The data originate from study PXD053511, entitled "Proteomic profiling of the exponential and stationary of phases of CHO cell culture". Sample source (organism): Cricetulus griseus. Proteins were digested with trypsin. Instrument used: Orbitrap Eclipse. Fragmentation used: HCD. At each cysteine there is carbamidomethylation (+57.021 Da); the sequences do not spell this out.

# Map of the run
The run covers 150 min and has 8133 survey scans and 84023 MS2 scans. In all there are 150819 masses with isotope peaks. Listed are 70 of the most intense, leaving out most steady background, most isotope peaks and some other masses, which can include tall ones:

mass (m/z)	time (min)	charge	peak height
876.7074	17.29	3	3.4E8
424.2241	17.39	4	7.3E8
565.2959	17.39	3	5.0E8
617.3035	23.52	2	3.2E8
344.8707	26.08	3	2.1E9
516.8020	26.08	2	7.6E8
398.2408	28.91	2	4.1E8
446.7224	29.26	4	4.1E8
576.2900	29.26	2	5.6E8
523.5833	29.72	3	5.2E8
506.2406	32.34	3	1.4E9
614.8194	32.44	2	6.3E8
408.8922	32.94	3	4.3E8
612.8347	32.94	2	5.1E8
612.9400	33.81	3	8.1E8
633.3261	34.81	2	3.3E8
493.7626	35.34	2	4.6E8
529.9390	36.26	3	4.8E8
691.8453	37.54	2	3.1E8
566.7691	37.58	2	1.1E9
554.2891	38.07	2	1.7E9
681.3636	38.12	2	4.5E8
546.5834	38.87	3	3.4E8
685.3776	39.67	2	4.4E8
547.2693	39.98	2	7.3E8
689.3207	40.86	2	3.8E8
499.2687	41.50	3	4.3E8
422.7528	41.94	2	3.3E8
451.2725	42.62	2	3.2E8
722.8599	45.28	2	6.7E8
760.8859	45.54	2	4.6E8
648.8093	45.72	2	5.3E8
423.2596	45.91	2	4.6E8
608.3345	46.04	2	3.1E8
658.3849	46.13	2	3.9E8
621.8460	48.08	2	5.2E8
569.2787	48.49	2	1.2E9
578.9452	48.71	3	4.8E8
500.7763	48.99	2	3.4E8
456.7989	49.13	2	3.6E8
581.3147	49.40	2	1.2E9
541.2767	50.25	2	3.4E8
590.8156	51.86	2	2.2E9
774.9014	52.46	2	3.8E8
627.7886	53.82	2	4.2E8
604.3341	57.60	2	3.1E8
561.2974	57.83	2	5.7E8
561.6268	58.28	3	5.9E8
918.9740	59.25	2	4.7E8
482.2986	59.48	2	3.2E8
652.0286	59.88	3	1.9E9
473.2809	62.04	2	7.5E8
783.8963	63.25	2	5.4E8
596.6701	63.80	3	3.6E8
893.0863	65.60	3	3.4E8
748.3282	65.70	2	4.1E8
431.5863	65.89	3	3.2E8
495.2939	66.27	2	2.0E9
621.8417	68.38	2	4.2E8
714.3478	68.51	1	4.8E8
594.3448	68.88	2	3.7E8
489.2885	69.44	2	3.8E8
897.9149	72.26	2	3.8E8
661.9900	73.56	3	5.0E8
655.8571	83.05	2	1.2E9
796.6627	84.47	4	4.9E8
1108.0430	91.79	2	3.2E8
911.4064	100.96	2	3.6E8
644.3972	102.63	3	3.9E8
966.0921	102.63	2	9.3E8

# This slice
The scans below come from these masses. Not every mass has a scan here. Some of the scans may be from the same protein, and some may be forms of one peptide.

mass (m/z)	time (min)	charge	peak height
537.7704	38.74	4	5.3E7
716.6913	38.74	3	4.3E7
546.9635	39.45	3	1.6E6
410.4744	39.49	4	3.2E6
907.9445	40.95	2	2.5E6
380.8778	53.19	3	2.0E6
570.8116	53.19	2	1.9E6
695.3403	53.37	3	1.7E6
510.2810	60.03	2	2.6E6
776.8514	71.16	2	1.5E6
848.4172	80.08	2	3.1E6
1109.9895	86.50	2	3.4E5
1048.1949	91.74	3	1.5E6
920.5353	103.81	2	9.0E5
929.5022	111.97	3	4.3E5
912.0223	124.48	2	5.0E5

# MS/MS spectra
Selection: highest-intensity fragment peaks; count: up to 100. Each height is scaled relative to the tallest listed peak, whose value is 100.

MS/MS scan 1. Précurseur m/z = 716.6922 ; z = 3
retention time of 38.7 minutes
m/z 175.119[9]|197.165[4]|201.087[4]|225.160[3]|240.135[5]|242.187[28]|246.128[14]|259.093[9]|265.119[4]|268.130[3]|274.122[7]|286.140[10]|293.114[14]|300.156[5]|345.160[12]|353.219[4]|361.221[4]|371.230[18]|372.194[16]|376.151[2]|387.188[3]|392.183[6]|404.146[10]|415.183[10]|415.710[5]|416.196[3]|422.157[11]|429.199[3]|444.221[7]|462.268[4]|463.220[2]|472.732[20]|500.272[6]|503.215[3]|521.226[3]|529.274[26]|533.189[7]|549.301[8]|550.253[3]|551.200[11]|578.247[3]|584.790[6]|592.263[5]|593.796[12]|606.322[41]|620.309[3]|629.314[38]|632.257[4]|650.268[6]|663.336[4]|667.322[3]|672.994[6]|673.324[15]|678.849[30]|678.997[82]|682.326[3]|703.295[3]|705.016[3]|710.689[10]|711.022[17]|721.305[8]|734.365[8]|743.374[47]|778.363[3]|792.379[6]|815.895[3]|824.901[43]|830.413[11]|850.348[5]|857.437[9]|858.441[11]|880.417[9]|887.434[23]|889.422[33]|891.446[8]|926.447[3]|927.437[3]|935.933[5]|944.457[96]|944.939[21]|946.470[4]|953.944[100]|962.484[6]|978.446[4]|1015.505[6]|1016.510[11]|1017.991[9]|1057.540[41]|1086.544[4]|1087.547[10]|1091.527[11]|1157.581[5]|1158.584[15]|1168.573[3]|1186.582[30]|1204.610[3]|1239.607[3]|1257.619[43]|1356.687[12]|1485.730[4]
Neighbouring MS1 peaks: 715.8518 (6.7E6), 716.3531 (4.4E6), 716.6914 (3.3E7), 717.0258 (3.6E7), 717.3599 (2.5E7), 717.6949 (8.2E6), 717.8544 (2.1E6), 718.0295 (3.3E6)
Peptide: IKEEYEVAELGGSHGSTSVR
Match probability: 99%
Fragment matches:
175.119 y1
201.087 internal AE
225.160 b2-NH3
242.187 b2
259.093 internal EE
265.119 internal EY-CO
293.114 internal EY
300.156 internal EVA
353.219 b3-H2O
361.221 y3
371.230 b3
372.194 y7^2
387.188 internal KEE
392.183 internal YEV
404.146 internal EEY-H2O
415.710 y8^2
422.157 internal EEY
429.199 internal EVAE
444.221 y9^2
462.268 y4
463.220 internal YEVA
472.732 y10^2
500.272 b4
521.226 internal EYEV
529.274 y11^2
549.301 y5
550.253 internal KEEY
551.200 internal EEYE
584.790 y12-H2O^2
593.796 y12^2
606.322 y6
620.309 y13-H2O^2
629.314 y13^2
663.336 b5
678.849 y14^2
678.997 y19^3
710.689 parent-H2O^3
711.022 parent-NH3^3
734.365 y15-H2O^2
743.374 y7
792.379 b6
815.895 y16-H2O^2
824.901 y16^2
830.413 y8
880.417 y17-H2O^2
887.434 y9
889.422 y17^2
891.446 b7
926.447 y10-H2O
927.437 y10-NH3
944.457 y10
944.939 y18-H2O^2
953.944 y18^2
962.484 b8
1017.991 y19^2
1057.540 y11
1091.527 b9
1168.573 y12-H2O
1186.582 y12
1204.610 b10
1239.607 y13-H2O
1257.619 y13
1356.687 y14
1485.730 y15
Probable second peptide in the scan: CLAAASPEAEGGGLK (2+), giving b2 274.122, b3 345.160, b4 416.196, y9 857.437, y11 1015.505, y12 1086.544, y13 1157.581

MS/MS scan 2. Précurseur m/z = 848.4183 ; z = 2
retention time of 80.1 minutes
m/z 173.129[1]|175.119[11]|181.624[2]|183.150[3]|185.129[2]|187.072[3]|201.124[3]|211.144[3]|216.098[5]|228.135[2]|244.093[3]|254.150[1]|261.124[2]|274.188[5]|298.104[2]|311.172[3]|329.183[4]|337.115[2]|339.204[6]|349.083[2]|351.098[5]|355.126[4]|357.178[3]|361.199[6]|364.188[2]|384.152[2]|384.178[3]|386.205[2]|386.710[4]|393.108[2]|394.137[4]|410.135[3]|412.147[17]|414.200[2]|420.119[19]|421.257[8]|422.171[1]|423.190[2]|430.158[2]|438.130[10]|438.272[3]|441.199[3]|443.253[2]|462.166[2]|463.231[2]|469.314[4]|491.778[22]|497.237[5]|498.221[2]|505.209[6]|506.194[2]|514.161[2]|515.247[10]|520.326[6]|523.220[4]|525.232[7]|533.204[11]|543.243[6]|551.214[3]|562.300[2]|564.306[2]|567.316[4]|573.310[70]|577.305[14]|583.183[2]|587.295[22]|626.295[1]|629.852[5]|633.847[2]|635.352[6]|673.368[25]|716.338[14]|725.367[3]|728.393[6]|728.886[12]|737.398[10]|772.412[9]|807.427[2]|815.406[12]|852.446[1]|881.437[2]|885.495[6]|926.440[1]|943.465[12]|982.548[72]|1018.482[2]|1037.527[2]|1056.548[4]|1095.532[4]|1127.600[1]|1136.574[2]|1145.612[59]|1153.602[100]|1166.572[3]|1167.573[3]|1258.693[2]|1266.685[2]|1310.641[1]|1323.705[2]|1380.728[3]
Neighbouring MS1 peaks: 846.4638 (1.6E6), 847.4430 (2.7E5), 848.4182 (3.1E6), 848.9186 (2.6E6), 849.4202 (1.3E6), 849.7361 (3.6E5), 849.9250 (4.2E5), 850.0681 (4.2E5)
Peptide: EGEGGLPLQVEPEWR
Match probability: 90%
Fragment matches:
175.119 y1
187.072 b2
228.135 internal GGL
244.093 internal GEG
298.104 b3-H2O
339.204 internal PLQ
355.126 b4-H2O
357.178 internal QVE
361.199 y2
412.147 b5-H2O
430.158 b5
438.272 internal PLQV
463.231 y7-H2O^2
515.247 a6
525.232 b6-H2O
543.243 b6
567.316 internal PLQVE
577.305 y9^2
587.295 y4
633.847 y10^2
716.338 y5
815.406 y6
881.437 b9
926.440 y7-NH3
943.465 y7
1056.548 y8
1136.574 y9-NH3
1153.602 y9
1266.685 y10
1323.705 y11
1380.728 y12

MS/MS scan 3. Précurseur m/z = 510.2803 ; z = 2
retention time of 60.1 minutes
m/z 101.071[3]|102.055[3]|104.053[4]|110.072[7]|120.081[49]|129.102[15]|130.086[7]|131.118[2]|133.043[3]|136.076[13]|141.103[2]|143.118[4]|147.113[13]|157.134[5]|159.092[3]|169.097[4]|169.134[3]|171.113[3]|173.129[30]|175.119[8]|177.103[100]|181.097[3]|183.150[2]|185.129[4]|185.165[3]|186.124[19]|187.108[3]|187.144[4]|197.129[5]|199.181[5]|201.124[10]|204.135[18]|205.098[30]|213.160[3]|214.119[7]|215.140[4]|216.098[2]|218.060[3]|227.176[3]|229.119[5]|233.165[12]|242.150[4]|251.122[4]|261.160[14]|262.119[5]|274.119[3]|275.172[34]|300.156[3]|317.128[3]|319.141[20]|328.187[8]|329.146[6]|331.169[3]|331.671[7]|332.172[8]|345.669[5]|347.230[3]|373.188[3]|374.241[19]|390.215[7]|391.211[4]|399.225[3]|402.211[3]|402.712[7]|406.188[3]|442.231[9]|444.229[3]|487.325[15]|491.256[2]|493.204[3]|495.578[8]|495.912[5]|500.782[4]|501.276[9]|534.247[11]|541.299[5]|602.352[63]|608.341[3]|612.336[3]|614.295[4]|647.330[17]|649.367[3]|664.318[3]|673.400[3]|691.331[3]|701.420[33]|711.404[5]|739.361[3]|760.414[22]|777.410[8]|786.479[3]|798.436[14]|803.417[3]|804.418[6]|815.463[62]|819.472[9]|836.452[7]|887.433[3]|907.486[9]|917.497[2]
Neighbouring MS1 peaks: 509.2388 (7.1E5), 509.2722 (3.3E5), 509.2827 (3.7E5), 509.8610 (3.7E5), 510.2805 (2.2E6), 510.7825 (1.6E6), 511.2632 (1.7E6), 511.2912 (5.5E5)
Peptide: GFNVDLVAGK
Match probability: 99%
Fragment matches:
120.081 imm F
129.102 y1-H2O
130.086 y1-NH3
143.118 internal VA-CO
147.113 y1
171.113 internal VA
177.103 a2
185.165 internal LV-CO
186.124 y2-H2O
187.108 y2-NH3
201.124 internal DL-CO
204.135 y2
205.098 b2
213.160 internal LV
214.119 internal NV
229.119 internal DL
262.119 internal FN
275.172 y3
319.141 b3
328.187 internal VDL
329.146 internal NVD
374.241 y4
399.225 internal DLVA
442.231 internal NVDL
487.325 y5
501.276 parent-H2O^2
602.352 y6
701.420 y7
798.436 y8-NH3
815.463 y8

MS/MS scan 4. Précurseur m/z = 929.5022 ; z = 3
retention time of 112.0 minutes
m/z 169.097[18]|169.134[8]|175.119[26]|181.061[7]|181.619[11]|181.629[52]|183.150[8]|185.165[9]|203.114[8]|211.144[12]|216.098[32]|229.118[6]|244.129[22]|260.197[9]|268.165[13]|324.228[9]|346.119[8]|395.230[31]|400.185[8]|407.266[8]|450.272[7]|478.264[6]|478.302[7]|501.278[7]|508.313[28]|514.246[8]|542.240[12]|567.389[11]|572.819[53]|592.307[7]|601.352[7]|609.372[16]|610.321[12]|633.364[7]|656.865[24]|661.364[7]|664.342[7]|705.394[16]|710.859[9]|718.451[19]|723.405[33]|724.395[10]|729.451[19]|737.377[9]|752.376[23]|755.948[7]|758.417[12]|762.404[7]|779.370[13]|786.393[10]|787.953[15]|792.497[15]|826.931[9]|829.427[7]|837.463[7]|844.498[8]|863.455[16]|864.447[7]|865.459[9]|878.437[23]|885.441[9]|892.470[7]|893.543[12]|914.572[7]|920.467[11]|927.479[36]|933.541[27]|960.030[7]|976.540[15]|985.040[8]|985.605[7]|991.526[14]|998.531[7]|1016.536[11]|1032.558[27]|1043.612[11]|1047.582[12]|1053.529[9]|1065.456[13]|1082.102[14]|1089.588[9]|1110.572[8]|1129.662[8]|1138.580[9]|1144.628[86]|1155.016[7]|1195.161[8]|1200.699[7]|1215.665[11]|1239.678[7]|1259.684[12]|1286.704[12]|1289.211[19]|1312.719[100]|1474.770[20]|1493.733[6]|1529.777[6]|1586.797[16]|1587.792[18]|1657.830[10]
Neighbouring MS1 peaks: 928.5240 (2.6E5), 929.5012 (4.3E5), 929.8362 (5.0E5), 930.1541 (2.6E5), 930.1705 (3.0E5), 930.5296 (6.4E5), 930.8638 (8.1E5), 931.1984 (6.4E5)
Peptide: SQPSPILPLPVAGGCPAPALTEEMLLK
Match probability: 99%
Fragment matches:
169.097 internal PA
183.150 internal PI-CO
211.144 internal PI
216.098 b2
260.197 y2
268.165 internal PVA
324.228 internal PIL
346.119 internal AGGC
395.230 internal PSPI
400.185 b4
407.266 internal PLPV
450.272 internal PAPAL
478.302 internal PLPVA
508.313 internal PSPIL
542.240 internal PVAGGC
572.819 y10^2
592.307 b6-H2O
610.321 b6
633.364 y5
656.865 y12^2
705.394 b7-H2O
723.405 b7
762.404 y6
863.455 y7
927.479 y18^2
933.541 b9
976.540 y8
1047.582 y9
1129.662 b11
1144.628 y10
1200.699 b12
1215.665 y11
1312.719 y12
1474.770 b15
1529.777 y14
1586.797 y15
1587.792 y15 iso1
1657.830 y16

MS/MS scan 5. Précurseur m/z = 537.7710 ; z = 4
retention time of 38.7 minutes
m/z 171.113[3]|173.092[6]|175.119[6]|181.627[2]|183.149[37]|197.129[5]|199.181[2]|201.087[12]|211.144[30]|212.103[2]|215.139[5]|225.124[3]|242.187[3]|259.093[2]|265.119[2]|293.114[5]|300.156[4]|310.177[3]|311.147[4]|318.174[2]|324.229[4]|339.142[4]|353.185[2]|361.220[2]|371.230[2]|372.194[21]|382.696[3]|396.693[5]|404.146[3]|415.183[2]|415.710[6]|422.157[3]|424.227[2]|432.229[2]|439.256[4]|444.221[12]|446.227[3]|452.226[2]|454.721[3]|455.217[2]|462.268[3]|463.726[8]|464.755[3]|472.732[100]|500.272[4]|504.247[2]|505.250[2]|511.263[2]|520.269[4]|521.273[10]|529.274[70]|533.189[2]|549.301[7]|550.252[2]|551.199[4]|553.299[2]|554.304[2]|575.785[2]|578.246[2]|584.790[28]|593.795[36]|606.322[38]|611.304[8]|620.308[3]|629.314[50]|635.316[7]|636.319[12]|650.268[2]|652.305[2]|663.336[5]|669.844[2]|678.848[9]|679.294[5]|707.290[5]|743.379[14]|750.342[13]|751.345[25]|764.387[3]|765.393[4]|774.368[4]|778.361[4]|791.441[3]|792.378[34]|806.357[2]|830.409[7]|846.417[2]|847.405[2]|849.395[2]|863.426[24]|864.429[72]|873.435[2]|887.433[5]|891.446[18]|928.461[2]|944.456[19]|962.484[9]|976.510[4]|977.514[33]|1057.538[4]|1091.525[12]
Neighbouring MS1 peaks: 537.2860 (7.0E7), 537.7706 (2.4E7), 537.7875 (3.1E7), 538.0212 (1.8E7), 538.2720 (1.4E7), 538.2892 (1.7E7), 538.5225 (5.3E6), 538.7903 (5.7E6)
Same neutral mass as scan 1, at another charge and at about the same time. Shared peaks include that scan's y9^2, y10, y10^2, y11, y11^2, y12^2, y13^2 and y14^2.
Peptide: IKEEYEVAELGGSHGSTSVR
Match probability: 99%
Fragment matches:
171.113 internal VA
173.092 internal AE-CO
175.119 y1
201.087 internal AE
242.187 b2
259.093 internal EE
265.119 internal EY-CO
293.114 internal EY
300.156 internal EVA
339.142 internal GGSH
353.185 y11^3
361.220 y3
371.230 b3
372.194 y7^2
396.693 b6^2
404.146 internal EEY-H2O
415.710 y8^2
422.157 internal EEY
444.221 y9^2
446.227 b7^2
462.268 y4
463.726 y10-H2O^2
472.732 y10^2
500.272 b4
520.269 y11-H2O^2
529.274 y11^2
549.301 y5
550.252 internal KEEY
551.199 internal EEYE
584.790 y12-H2O^2
593.795 y12^2
606.322 y6
620.308 y13-H2O^2
629.314 y13^2
663.336 b5
669.844 y14-H2O^2
678.848 y14^2
743.379 y7
764.387 a6
774.368 b6-H2O
792.378 b6
830.409 y8
873.435 b7-H2O
887.433 y9
891.446 b7
944.456 y10
962.484 b8
1057.538 y11
1091.525 b9

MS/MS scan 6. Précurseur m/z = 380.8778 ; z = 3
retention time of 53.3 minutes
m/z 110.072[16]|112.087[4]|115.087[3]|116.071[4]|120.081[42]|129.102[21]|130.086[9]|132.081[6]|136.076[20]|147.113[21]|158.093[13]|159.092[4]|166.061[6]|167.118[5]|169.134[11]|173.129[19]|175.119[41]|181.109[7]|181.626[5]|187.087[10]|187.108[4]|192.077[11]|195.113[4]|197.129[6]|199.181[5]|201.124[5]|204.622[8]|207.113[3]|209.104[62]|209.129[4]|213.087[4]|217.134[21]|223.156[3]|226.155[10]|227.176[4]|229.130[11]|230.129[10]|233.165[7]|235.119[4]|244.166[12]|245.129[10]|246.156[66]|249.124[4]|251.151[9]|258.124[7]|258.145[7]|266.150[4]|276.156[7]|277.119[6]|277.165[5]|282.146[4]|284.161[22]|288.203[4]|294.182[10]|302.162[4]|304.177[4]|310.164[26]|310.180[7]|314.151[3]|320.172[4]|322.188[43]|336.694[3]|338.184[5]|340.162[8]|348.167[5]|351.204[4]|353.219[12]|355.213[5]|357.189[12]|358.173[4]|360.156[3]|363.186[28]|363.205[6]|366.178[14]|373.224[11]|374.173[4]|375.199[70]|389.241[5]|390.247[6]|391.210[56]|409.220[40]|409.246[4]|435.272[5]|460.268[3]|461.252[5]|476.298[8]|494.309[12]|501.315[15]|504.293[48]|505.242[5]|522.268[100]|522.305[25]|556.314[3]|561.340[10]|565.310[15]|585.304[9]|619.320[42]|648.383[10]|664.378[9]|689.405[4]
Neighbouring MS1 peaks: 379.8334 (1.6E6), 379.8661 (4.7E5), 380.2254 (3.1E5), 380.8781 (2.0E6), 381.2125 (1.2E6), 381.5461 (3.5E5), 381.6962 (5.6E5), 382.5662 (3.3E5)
Peptide: AHLSLPFEAR
Match probability: 99%
Fragment matches:
110.072 imm H
112.087 imm R-NH3
120.081 imm F
158.093 y1-NH3
173.129 internal LS-CO
175.119 y1
181.109 a2
201.124 internal LS
209.104 b2
217.134 internal PF-CO
223.156 internal HL-CO
229.130 y2-NH3
245.129 internal PF
246.156 y2
249.124 internal FE-CO
251.151 internal HL
277.119 internal FE
304.177 b3-H2O
310.164 y5^2
310.180 b6^2
320.172 internal HLS-H2O
322.188 b3
338.184 internal HLS
357.189 y3-H2O
358.173 y3-NH3
374.173 internal PFE
375.199 y3
391.210 b4-H2O
409.220 b4
494.309 a5
504.293 b5-H2O
505.242 y4-NH3
522.268 y4
522.305 b5
619.320 y5

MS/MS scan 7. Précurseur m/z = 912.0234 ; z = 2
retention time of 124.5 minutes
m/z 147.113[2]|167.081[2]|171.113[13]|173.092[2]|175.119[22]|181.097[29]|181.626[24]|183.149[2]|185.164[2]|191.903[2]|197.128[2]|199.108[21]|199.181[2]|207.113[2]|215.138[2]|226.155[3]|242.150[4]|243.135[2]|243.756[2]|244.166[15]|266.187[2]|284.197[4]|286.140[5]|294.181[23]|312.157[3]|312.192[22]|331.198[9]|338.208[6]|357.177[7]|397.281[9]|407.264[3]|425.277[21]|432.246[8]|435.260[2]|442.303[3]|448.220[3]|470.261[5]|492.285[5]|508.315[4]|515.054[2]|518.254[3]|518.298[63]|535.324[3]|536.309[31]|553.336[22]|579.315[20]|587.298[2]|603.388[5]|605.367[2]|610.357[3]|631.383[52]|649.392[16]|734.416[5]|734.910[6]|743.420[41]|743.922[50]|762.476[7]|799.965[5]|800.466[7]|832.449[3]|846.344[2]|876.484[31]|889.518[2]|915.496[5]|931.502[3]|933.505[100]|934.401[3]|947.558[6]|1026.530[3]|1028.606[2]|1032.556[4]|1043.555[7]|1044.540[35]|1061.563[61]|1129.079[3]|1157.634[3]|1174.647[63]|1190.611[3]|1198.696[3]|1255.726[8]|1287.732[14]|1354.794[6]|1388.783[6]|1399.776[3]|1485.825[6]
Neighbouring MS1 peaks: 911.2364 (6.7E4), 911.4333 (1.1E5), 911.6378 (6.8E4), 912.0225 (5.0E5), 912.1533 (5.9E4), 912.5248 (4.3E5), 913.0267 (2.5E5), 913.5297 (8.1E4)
Peptide: [Gln->pyro-Glu]-QLLPTLLQGPSIFTSPK
Match probability: 99%
Fragment matches:
147.113 y1
171.113 internal PT-CO
181.097 internal PT-H2O
197.128 a2
199.108 internal PT
207.113 b2-H2O
215.138 internal TL
226.155 y2-H2O
242.150 internal LQ
244.166 y2
286.140 internal TSP
294.181 internal LPT-H2O
312.192 internal LPT
331.198 y3
338.208 b3
407.264 a4
425.277 internal LLPT
432.246 y4
435.260 b4
508.315 a5
518.298 b5-H2O
536.309 b5
553.336 internal PTLLQ
579.315 y5
610.357 internal PTLLQG
631.383 b6-H2O
649.392 b6
734.416 y14-H2O^2
734.910 y14-NH3^2
743.420 y14^2
743.922 y14^2 iso1
762.476 b7
799.965 y15^2
800.466 y15^2 iso1
876.484 y8
915.496 y9-H2O
933.505 y9
947.558 b9
1043.555 y10-H2O
1044.540 y10-NH3
1061.563 y10
1174.647 y11
1287.732 y12
1388.783 y13
1485.825 y14

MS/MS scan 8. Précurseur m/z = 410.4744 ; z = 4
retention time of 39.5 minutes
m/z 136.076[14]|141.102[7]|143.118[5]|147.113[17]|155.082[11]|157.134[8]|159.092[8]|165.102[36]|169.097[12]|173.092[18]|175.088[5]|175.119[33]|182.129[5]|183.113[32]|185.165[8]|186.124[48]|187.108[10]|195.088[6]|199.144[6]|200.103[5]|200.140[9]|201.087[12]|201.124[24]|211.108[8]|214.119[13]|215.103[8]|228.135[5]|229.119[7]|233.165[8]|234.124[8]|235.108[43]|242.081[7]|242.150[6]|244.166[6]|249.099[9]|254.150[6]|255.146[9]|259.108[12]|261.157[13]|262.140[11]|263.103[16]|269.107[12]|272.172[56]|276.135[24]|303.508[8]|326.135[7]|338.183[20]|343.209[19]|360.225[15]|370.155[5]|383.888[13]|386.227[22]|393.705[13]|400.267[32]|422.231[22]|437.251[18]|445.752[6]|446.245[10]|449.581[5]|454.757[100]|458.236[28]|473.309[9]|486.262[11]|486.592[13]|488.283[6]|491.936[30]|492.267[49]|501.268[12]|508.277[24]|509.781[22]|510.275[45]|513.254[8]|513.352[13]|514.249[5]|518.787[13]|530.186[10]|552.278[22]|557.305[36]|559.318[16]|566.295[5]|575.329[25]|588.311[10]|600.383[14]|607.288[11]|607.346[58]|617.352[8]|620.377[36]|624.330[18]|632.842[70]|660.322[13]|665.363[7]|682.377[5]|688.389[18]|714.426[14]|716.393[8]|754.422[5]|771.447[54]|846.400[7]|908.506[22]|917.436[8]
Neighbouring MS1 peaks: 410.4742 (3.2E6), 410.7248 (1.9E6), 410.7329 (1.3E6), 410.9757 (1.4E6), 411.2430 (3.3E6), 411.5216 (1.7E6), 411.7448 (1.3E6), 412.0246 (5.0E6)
Peptide: FQVDLQHGNSLKPR
Match probability: 99%
Fragment matches:
175.119 y1
255.146 y2-NH3
259.108 b2-NH3
272.172 y2
276.135 b2
303.508 y8^3
383.888 y10^3
386.227 y7^2
400.267 y3
422.231 y11^3
445.752 y8-H2O^2
446.245 y8-NH3^2
454.757 y8^2
509.781 y9-H2O^2
510.275 y9-NH3^2
513.352 y4
518.787 y9^2
575.329 y10^2
600.383 y5
624.330 y11-NH3^2
632.842 y11^2
682.377 y12^2
714.426 y6
754.422 y7-NH3
771.447 y7
908.506 y8
Probable second peptide in the scan: LAQAWFNSHR (3+), giving y4 513.254, y5 660.322, y6 846.400, y7 917.436

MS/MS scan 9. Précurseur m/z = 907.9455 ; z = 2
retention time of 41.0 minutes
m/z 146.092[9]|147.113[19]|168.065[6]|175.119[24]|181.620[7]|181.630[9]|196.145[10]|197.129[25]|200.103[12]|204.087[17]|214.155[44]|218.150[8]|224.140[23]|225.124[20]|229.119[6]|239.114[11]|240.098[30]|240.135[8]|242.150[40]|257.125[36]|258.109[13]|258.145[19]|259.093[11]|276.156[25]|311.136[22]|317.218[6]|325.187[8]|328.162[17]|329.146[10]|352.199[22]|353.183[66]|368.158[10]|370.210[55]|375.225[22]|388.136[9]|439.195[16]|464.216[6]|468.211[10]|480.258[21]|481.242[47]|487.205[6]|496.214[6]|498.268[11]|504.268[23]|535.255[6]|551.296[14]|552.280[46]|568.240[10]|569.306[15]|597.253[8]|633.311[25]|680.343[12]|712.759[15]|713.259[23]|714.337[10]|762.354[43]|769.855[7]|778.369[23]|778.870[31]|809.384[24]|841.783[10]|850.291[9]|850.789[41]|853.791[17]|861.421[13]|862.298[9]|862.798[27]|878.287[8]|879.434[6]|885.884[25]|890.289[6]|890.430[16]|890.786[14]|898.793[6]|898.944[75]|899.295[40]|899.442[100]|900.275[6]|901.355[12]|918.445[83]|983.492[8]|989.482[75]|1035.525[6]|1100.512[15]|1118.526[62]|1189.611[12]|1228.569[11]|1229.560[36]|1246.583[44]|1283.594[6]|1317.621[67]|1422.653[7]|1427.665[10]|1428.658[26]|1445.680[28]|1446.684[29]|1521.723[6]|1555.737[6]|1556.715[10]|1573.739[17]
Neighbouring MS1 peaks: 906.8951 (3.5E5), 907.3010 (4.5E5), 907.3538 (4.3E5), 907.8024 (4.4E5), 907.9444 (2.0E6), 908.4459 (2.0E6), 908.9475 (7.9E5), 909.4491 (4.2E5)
Peptide: QLQQAQEAGVEEEVEK
Match probability: 99%
Fragment matches:
147.113 y1
200.103 internal QA
214.155 a2
224.140 b2-H2O
225.124 b2-NH3
229.119 internal VE
240.098 internal QE-H2O
242.150 b2
257.125 internal QQ
258.109 internal QE
258.145 y2-H2O
259.093 internal EE
276.156 y2
311.136 internal AQE-H2O
328.162 internal QQA
329.146 internal AQE
352.199 b3-H2O
353.183 b3-NH3
370.210 b3
375.225 y3
388.136 internal EEE
480.258 b4-H2O
481.242 b4-NH3
487.205 internal VEEE
498.268 b4
504.268 y4
551.296 b5-H2O
552.280 b5-NH3
569.306 b5
633.311 y5
680.343 b6-NH3
714.337 y13-H2O^2
762.354 y6
778.369 y14-H2O^2
778.870 y14-H2O^2 iso1
809.384 b7-NH3
861.421 y7
879.434 b8-H2O
898.944 parent-H2O^2
899.442 parent-H2O^2 iso1
918.445 y8
989.482 y9
1035.525 b10-H2O
1100.512 y10-H2O
1118.526 y10
1228.569 y11-H2O
1229.560 y11-NH3
1246.583 y11
1317.621 y12
1422.653 b13-H2O
1427.665 y13-H2O
1428.658 y13-NH3
1445.680 y13
1446.684 y13 iso1
1521.723 b14-H2O
1555.737 y14-H2O
1556.715 y14-NH3
1573.739 y14

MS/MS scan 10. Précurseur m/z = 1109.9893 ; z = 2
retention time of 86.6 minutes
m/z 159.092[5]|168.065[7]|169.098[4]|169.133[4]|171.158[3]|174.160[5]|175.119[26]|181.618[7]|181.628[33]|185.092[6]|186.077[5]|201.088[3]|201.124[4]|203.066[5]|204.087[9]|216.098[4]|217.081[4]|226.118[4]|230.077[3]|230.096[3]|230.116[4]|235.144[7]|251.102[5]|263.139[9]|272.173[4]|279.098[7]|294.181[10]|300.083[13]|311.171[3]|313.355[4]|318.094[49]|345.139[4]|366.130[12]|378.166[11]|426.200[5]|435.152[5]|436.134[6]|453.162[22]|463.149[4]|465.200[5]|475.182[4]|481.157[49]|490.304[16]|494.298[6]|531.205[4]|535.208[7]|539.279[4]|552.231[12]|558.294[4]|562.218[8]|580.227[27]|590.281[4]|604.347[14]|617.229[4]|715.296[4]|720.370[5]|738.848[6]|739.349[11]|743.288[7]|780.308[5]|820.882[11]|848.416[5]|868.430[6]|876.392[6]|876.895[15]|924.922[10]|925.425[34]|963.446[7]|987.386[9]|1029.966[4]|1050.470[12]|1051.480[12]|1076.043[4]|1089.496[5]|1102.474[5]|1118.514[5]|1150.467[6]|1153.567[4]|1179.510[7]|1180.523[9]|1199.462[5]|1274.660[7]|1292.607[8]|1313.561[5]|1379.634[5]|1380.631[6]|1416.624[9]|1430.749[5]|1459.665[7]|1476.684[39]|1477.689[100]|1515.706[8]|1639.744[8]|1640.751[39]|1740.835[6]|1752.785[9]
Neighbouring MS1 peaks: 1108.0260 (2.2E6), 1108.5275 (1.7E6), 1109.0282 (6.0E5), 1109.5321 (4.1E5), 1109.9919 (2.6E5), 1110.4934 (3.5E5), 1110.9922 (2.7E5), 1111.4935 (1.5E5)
Peptide: DSDYVYPSLESDEDNPVFK
Match probability: 99%
Fragment matches:
203.066 b2
294.181 y2
300.083 b3-H2O
311.171 internal NPV
318.094 b3
366.130 internal SDY
378.166 internal DYV
426.200 internal YVY
453.162 a4
463.149 b4-H2O
465.200 internal SDYV
481.157 b4
490.304 y4
552.231 a5
562.218 b5-H2O
580.227 b5
604.347 y5
715.296 a6
738.848 y13^2
743.288 b6
848.416 y7
963.446 y8
1050.470 y9
1051.480 y9 iso1
1179.510 y10
1180.523 y10 iso1
1292.607 y11
1379.634 y12
1380.631 y12 iso1
1459.665 y13-NH3
1476.684 y13
1639.744 y14

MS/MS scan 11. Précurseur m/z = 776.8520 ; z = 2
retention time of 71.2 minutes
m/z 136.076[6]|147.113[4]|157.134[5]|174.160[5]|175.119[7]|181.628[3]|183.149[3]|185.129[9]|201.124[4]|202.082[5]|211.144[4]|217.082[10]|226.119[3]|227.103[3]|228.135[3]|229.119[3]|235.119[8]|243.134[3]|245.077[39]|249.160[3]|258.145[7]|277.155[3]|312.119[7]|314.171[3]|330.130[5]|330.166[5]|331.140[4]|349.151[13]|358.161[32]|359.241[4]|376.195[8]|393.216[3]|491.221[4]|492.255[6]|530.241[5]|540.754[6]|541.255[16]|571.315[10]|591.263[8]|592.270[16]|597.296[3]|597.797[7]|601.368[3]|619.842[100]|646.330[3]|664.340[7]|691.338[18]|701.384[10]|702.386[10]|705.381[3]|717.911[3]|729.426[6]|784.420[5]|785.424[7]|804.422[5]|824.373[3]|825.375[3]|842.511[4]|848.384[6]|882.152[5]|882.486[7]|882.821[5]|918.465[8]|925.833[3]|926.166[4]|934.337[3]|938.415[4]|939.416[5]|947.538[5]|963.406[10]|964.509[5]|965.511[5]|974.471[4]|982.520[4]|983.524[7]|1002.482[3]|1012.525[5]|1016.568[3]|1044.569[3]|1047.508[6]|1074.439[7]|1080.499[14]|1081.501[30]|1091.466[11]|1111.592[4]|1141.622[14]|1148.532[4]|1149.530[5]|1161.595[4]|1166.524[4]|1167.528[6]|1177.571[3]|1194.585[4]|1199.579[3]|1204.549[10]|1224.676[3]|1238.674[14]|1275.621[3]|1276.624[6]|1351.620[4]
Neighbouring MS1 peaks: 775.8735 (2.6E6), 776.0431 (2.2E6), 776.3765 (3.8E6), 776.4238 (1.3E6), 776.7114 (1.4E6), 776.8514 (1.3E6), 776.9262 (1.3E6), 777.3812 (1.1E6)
Peptide: NSFLQDAWGEEEK
Match probability: 90%
Fragment matches:
147.113 y1
202.082 b2
258.145 y2-H2O
331.140 b3-H2O
349.151 b3
591.263 y5
848.384 y7
963.406 y8
1074.439 y9-NH3
1091.466 y9
1204.549 y10
1351.620 y11
Probable second peptide in the scan: HPSAVTACNLDLENLVTDSNR (3+), giving y1 175.119, b2 235.119, y3 376.195, y4 491.221, b5 492.255, y5 592.270, b7 664.340, y6 691.338, y7 804.422, b8 824.373, y8 918.465, b9 938.415, y9 1047.508, b11 1166.524, y11 1275.621

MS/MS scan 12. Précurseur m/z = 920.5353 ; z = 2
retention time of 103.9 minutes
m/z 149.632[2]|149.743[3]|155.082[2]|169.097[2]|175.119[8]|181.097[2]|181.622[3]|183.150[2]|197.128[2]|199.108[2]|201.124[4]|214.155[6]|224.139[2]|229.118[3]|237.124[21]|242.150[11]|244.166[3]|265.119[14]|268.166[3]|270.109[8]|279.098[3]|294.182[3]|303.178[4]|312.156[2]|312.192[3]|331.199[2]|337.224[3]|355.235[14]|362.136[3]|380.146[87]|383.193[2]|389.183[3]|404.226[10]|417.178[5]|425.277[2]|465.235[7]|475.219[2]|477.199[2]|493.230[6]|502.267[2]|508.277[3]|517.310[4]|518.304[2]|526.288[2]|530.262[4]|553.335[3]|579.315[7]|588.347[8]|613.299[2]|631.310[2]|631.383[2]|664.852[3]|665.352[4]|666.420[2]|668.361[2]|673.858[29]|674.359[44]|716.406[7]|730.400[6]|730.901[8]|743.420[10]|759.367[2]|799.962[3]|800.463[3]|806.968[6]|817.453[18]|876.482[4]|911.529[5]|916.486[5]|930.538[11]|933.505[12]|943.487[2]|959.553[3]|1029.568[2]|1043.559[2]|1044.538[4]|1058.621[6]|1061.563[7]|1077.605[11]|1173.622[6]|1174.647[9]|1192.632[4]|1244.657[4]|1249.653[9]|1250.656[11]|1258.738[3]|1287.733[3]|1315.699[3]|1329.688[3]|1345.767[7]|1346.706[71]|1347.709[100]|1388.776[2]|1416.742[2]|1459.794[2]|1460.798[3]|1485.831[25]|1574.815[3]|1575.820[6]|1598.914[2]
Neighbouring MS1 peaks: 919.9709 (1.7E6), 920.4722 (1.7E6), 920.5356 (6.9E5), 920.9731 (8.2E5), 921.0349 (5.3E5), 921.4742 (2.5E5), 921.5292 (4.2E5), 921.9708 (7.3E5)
Relative to scan 7, the neutral mass is about 17.02 Da heavier. The peaks in common include that scan's y9, y10, y11, y12, y13, y14, y14^2 and y15^2. Shifted by that mass: scan 7's b3 to 355.235, b5 to 553.335, b6 to 666.420.
Peptide: QLLPTLLQGPSIFTSPK
Match probability: 99%
Fragment matches:
214.155 a2
224.139 b2-H2O
242.150 b2
244.166 y2
331.199 y3
337.224 b3-H2O
355.235 b3
553.335 b5
579.315 y5
666.420 b6
743.420 y14^2
799.962 y15^2
800.463 y15^2 iso1
876.482 y8
911.529 parent-H2O^2
916.486 y9-NH3
933.505 y9
1043.559 y10-H2O
1044.538 y10-NH3
1061.563 y10
1174.647 y11
1287.733 y12
1388.776 y13
1485.831 y14
1598.914 y15
Probable second peptide in the scan: TYDLPGDFLTQALTQR (2+), giving y1 175.119, b2 265.119, y2 303.178, b3 380.146, y3 404.226, b4 493.230, y4 517.310, y5 588.347, y6 716.406, y7 817.453, y8 930.538, y9 1077.605, y10 1192.632, y11 1249.653, y12 1346.706, y13 1459.794, y14 1574.815

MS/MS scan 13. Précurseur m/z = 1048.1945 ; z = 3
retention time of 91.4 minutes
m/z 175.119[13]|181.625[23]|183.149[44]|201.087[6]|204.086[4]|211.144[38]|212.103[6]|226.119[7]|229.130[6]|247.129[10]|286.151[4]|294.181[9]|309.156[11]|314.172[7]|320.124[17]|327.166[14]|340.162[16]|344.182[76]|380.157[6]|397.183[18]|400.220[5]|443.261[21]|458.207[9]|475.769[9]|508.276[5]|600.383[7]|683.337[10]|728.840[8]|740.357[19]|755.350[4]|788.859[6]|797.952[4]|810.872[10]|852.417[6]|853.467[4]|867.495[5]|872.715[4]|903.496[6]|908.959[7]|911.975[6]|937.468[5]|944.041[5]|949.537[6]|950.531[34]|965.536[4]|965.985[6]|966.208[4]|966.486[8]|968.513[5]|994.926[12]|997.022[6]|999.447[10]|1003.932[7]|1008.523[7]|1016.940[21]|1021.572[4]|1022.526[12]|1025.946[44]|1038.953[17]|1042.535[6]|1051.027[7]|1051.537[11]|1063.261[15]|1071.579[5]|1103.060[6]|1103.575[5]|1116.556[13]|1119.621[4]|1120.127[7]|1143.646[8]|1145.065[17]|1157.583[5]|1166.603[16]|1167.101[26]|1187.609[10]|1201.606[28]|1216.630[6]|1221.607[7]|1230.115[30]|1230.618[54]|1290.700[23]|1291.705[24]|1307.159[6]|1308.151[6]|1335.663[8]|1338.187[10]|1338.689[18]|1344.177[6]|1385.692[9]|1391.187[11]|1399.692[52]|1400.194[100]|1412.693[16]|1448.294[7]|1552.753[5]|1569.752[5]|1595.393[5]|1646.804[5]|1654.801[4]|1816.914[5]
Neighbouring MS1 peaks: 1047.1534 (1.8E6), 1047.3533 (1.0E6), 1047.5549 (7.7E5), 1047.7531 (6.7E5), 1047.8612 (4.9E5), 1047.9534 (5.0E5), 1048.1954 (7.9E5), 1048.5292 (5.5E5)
Peptide: no confident match

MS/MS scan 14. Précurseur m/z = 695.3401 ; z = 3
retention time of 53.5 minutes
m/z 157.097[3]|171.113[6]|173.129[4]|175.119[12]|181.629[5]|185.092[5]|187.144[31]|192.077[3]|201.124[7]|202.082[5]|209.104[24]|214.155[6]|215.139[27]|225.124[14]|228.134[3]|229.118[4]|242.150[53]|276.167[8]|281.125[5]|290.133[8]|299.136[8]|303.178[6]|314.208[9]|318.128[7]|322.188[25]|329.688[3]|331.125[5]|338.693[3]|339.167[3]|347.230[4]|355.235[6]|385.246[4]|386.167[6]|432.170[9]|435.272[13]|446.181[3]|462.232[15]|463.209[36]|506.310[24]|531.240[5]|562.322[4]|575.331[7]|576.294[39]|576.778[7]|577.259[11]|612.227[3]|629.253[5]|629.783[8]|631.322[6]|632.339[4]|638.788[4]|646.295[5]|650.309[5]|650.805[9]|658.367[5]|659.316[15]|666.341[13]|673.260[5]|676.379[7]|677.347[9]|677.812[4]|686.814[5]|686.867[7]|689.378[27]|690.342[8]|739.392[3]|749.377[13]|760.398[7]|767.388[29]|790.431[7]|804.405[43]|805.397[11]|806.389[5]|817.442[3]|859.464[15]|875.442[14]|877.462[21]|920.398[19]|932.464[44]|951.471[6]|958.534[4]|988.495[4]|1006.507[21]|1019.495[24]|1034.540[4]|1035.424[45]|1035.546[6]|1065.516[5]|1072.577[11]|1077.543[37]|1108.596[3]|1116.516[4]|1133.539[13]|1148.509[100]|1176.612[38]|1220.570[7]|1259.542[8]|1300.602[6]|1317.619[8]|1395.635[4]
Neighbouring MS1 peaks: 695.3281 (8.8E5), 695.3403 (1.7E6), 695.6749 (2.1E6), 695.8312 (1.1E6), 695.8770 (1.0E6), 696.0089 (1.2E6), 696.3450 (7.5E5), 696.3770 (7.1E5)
Peptide: AHILACTPSNSGADLLCQR
Match probability: 99%
Fragment matches:
175.119 y1
209.104 b2
281.125 internal PSN-H2O
299.136 internal PSN
303.178 y2
322.188 b3
331.125 internal SGAD
386.167 internal PSNS
435.272 b4
446.181 y3-NH3
463.209 y3
506.310 b5
576.294 y4
576.778 b11^2
650.309 y12-H2O^2
650.805 y12-NH3^2
659.316 y12^2
666.341 b6
689.378 y5
739.392 a7
749.377 b7-H2O
767.388 b7
804.405 y6
875.442 y7
932.464 y8
951.471 b9
1019.495 y9
1065.516 b10
1116.516 y10-NH3
1133.539 y10
1220.570 y11
1300.602 y12-NH3
1317.619 y12
1395.635 b14
Probable second peptide in the scan: TIVAESLDNTSIK (2+), giving b2 215.139, b3 314.208, y3 347.230, b4 385.246, y5 562.322, y6 677.347, y7 790.431, y8 877.462, y9 1006.507, y10 1077.543, y11 1176.612

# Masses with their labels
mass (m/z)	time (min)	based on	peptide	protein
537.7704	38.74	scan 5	IKEEYEVAELGGSHGSTSVR	Interferon induced transmembrane protein 3 (A0A8C2MTS6)
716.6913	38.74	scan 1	IKEEYEVAELGGSHGSTSVR	Interferon induced transmembrane protein 3 (A0A8C2MTS6)
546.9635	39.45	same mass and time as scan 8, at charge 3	FQVDLQHGNSLKPR	Lgals8
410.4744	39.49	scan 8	FQVDLQHGNSLKPR	Lgals8
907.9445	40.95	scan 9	QLQQAQEAGVEEEVEK	Flap endonuclease 1 (G3IFK1)
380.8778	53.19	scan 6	AHLSLPFEAR	Lgals8
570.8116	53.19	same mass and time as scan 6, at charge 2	AHLSLPFEAR	Lgals8
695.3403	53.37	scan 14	AHILACTPSNSGADLLCQR	Mov10
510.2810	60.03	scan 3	GFNVDLVAGK	Lgals8
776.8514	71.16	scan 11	NSFLQDAWGEEEK	Lgals8
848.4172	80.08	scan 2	EGEGGLPLQVEPEWR	Mov10
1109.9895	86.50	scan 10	DSDYVYPSLESDEDNPVFK	Phf2
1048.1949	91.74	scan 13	unknown	-
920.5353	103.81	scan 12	QLLPTLLQGPSIFTSPK	Mov10
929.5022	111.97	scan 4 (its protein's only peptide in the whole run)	SQPSPILPLPVAGGCPAPALTEEMLLK	Ino80b (rests on one peptide)
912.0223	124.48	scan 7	[Gln->pyro-Glu]-QLLPTLLQGPSIFTSPK	Mov10

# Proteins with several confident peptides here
- Scans 2, 7, 12 and 14: 3 peptides of RNA helicase (Mov10, A0A8C2LZL3). These scans cover residues 303-319, 549-567 and 987-1001 of its 1004 residues.
- Scans 3, 6, 8 and 11: 4 peptides of Galectin (Lgals8, G3HWD9). These scans cover residues 45-58, 180-189, 212-221 and 241-253 of its 316 residues.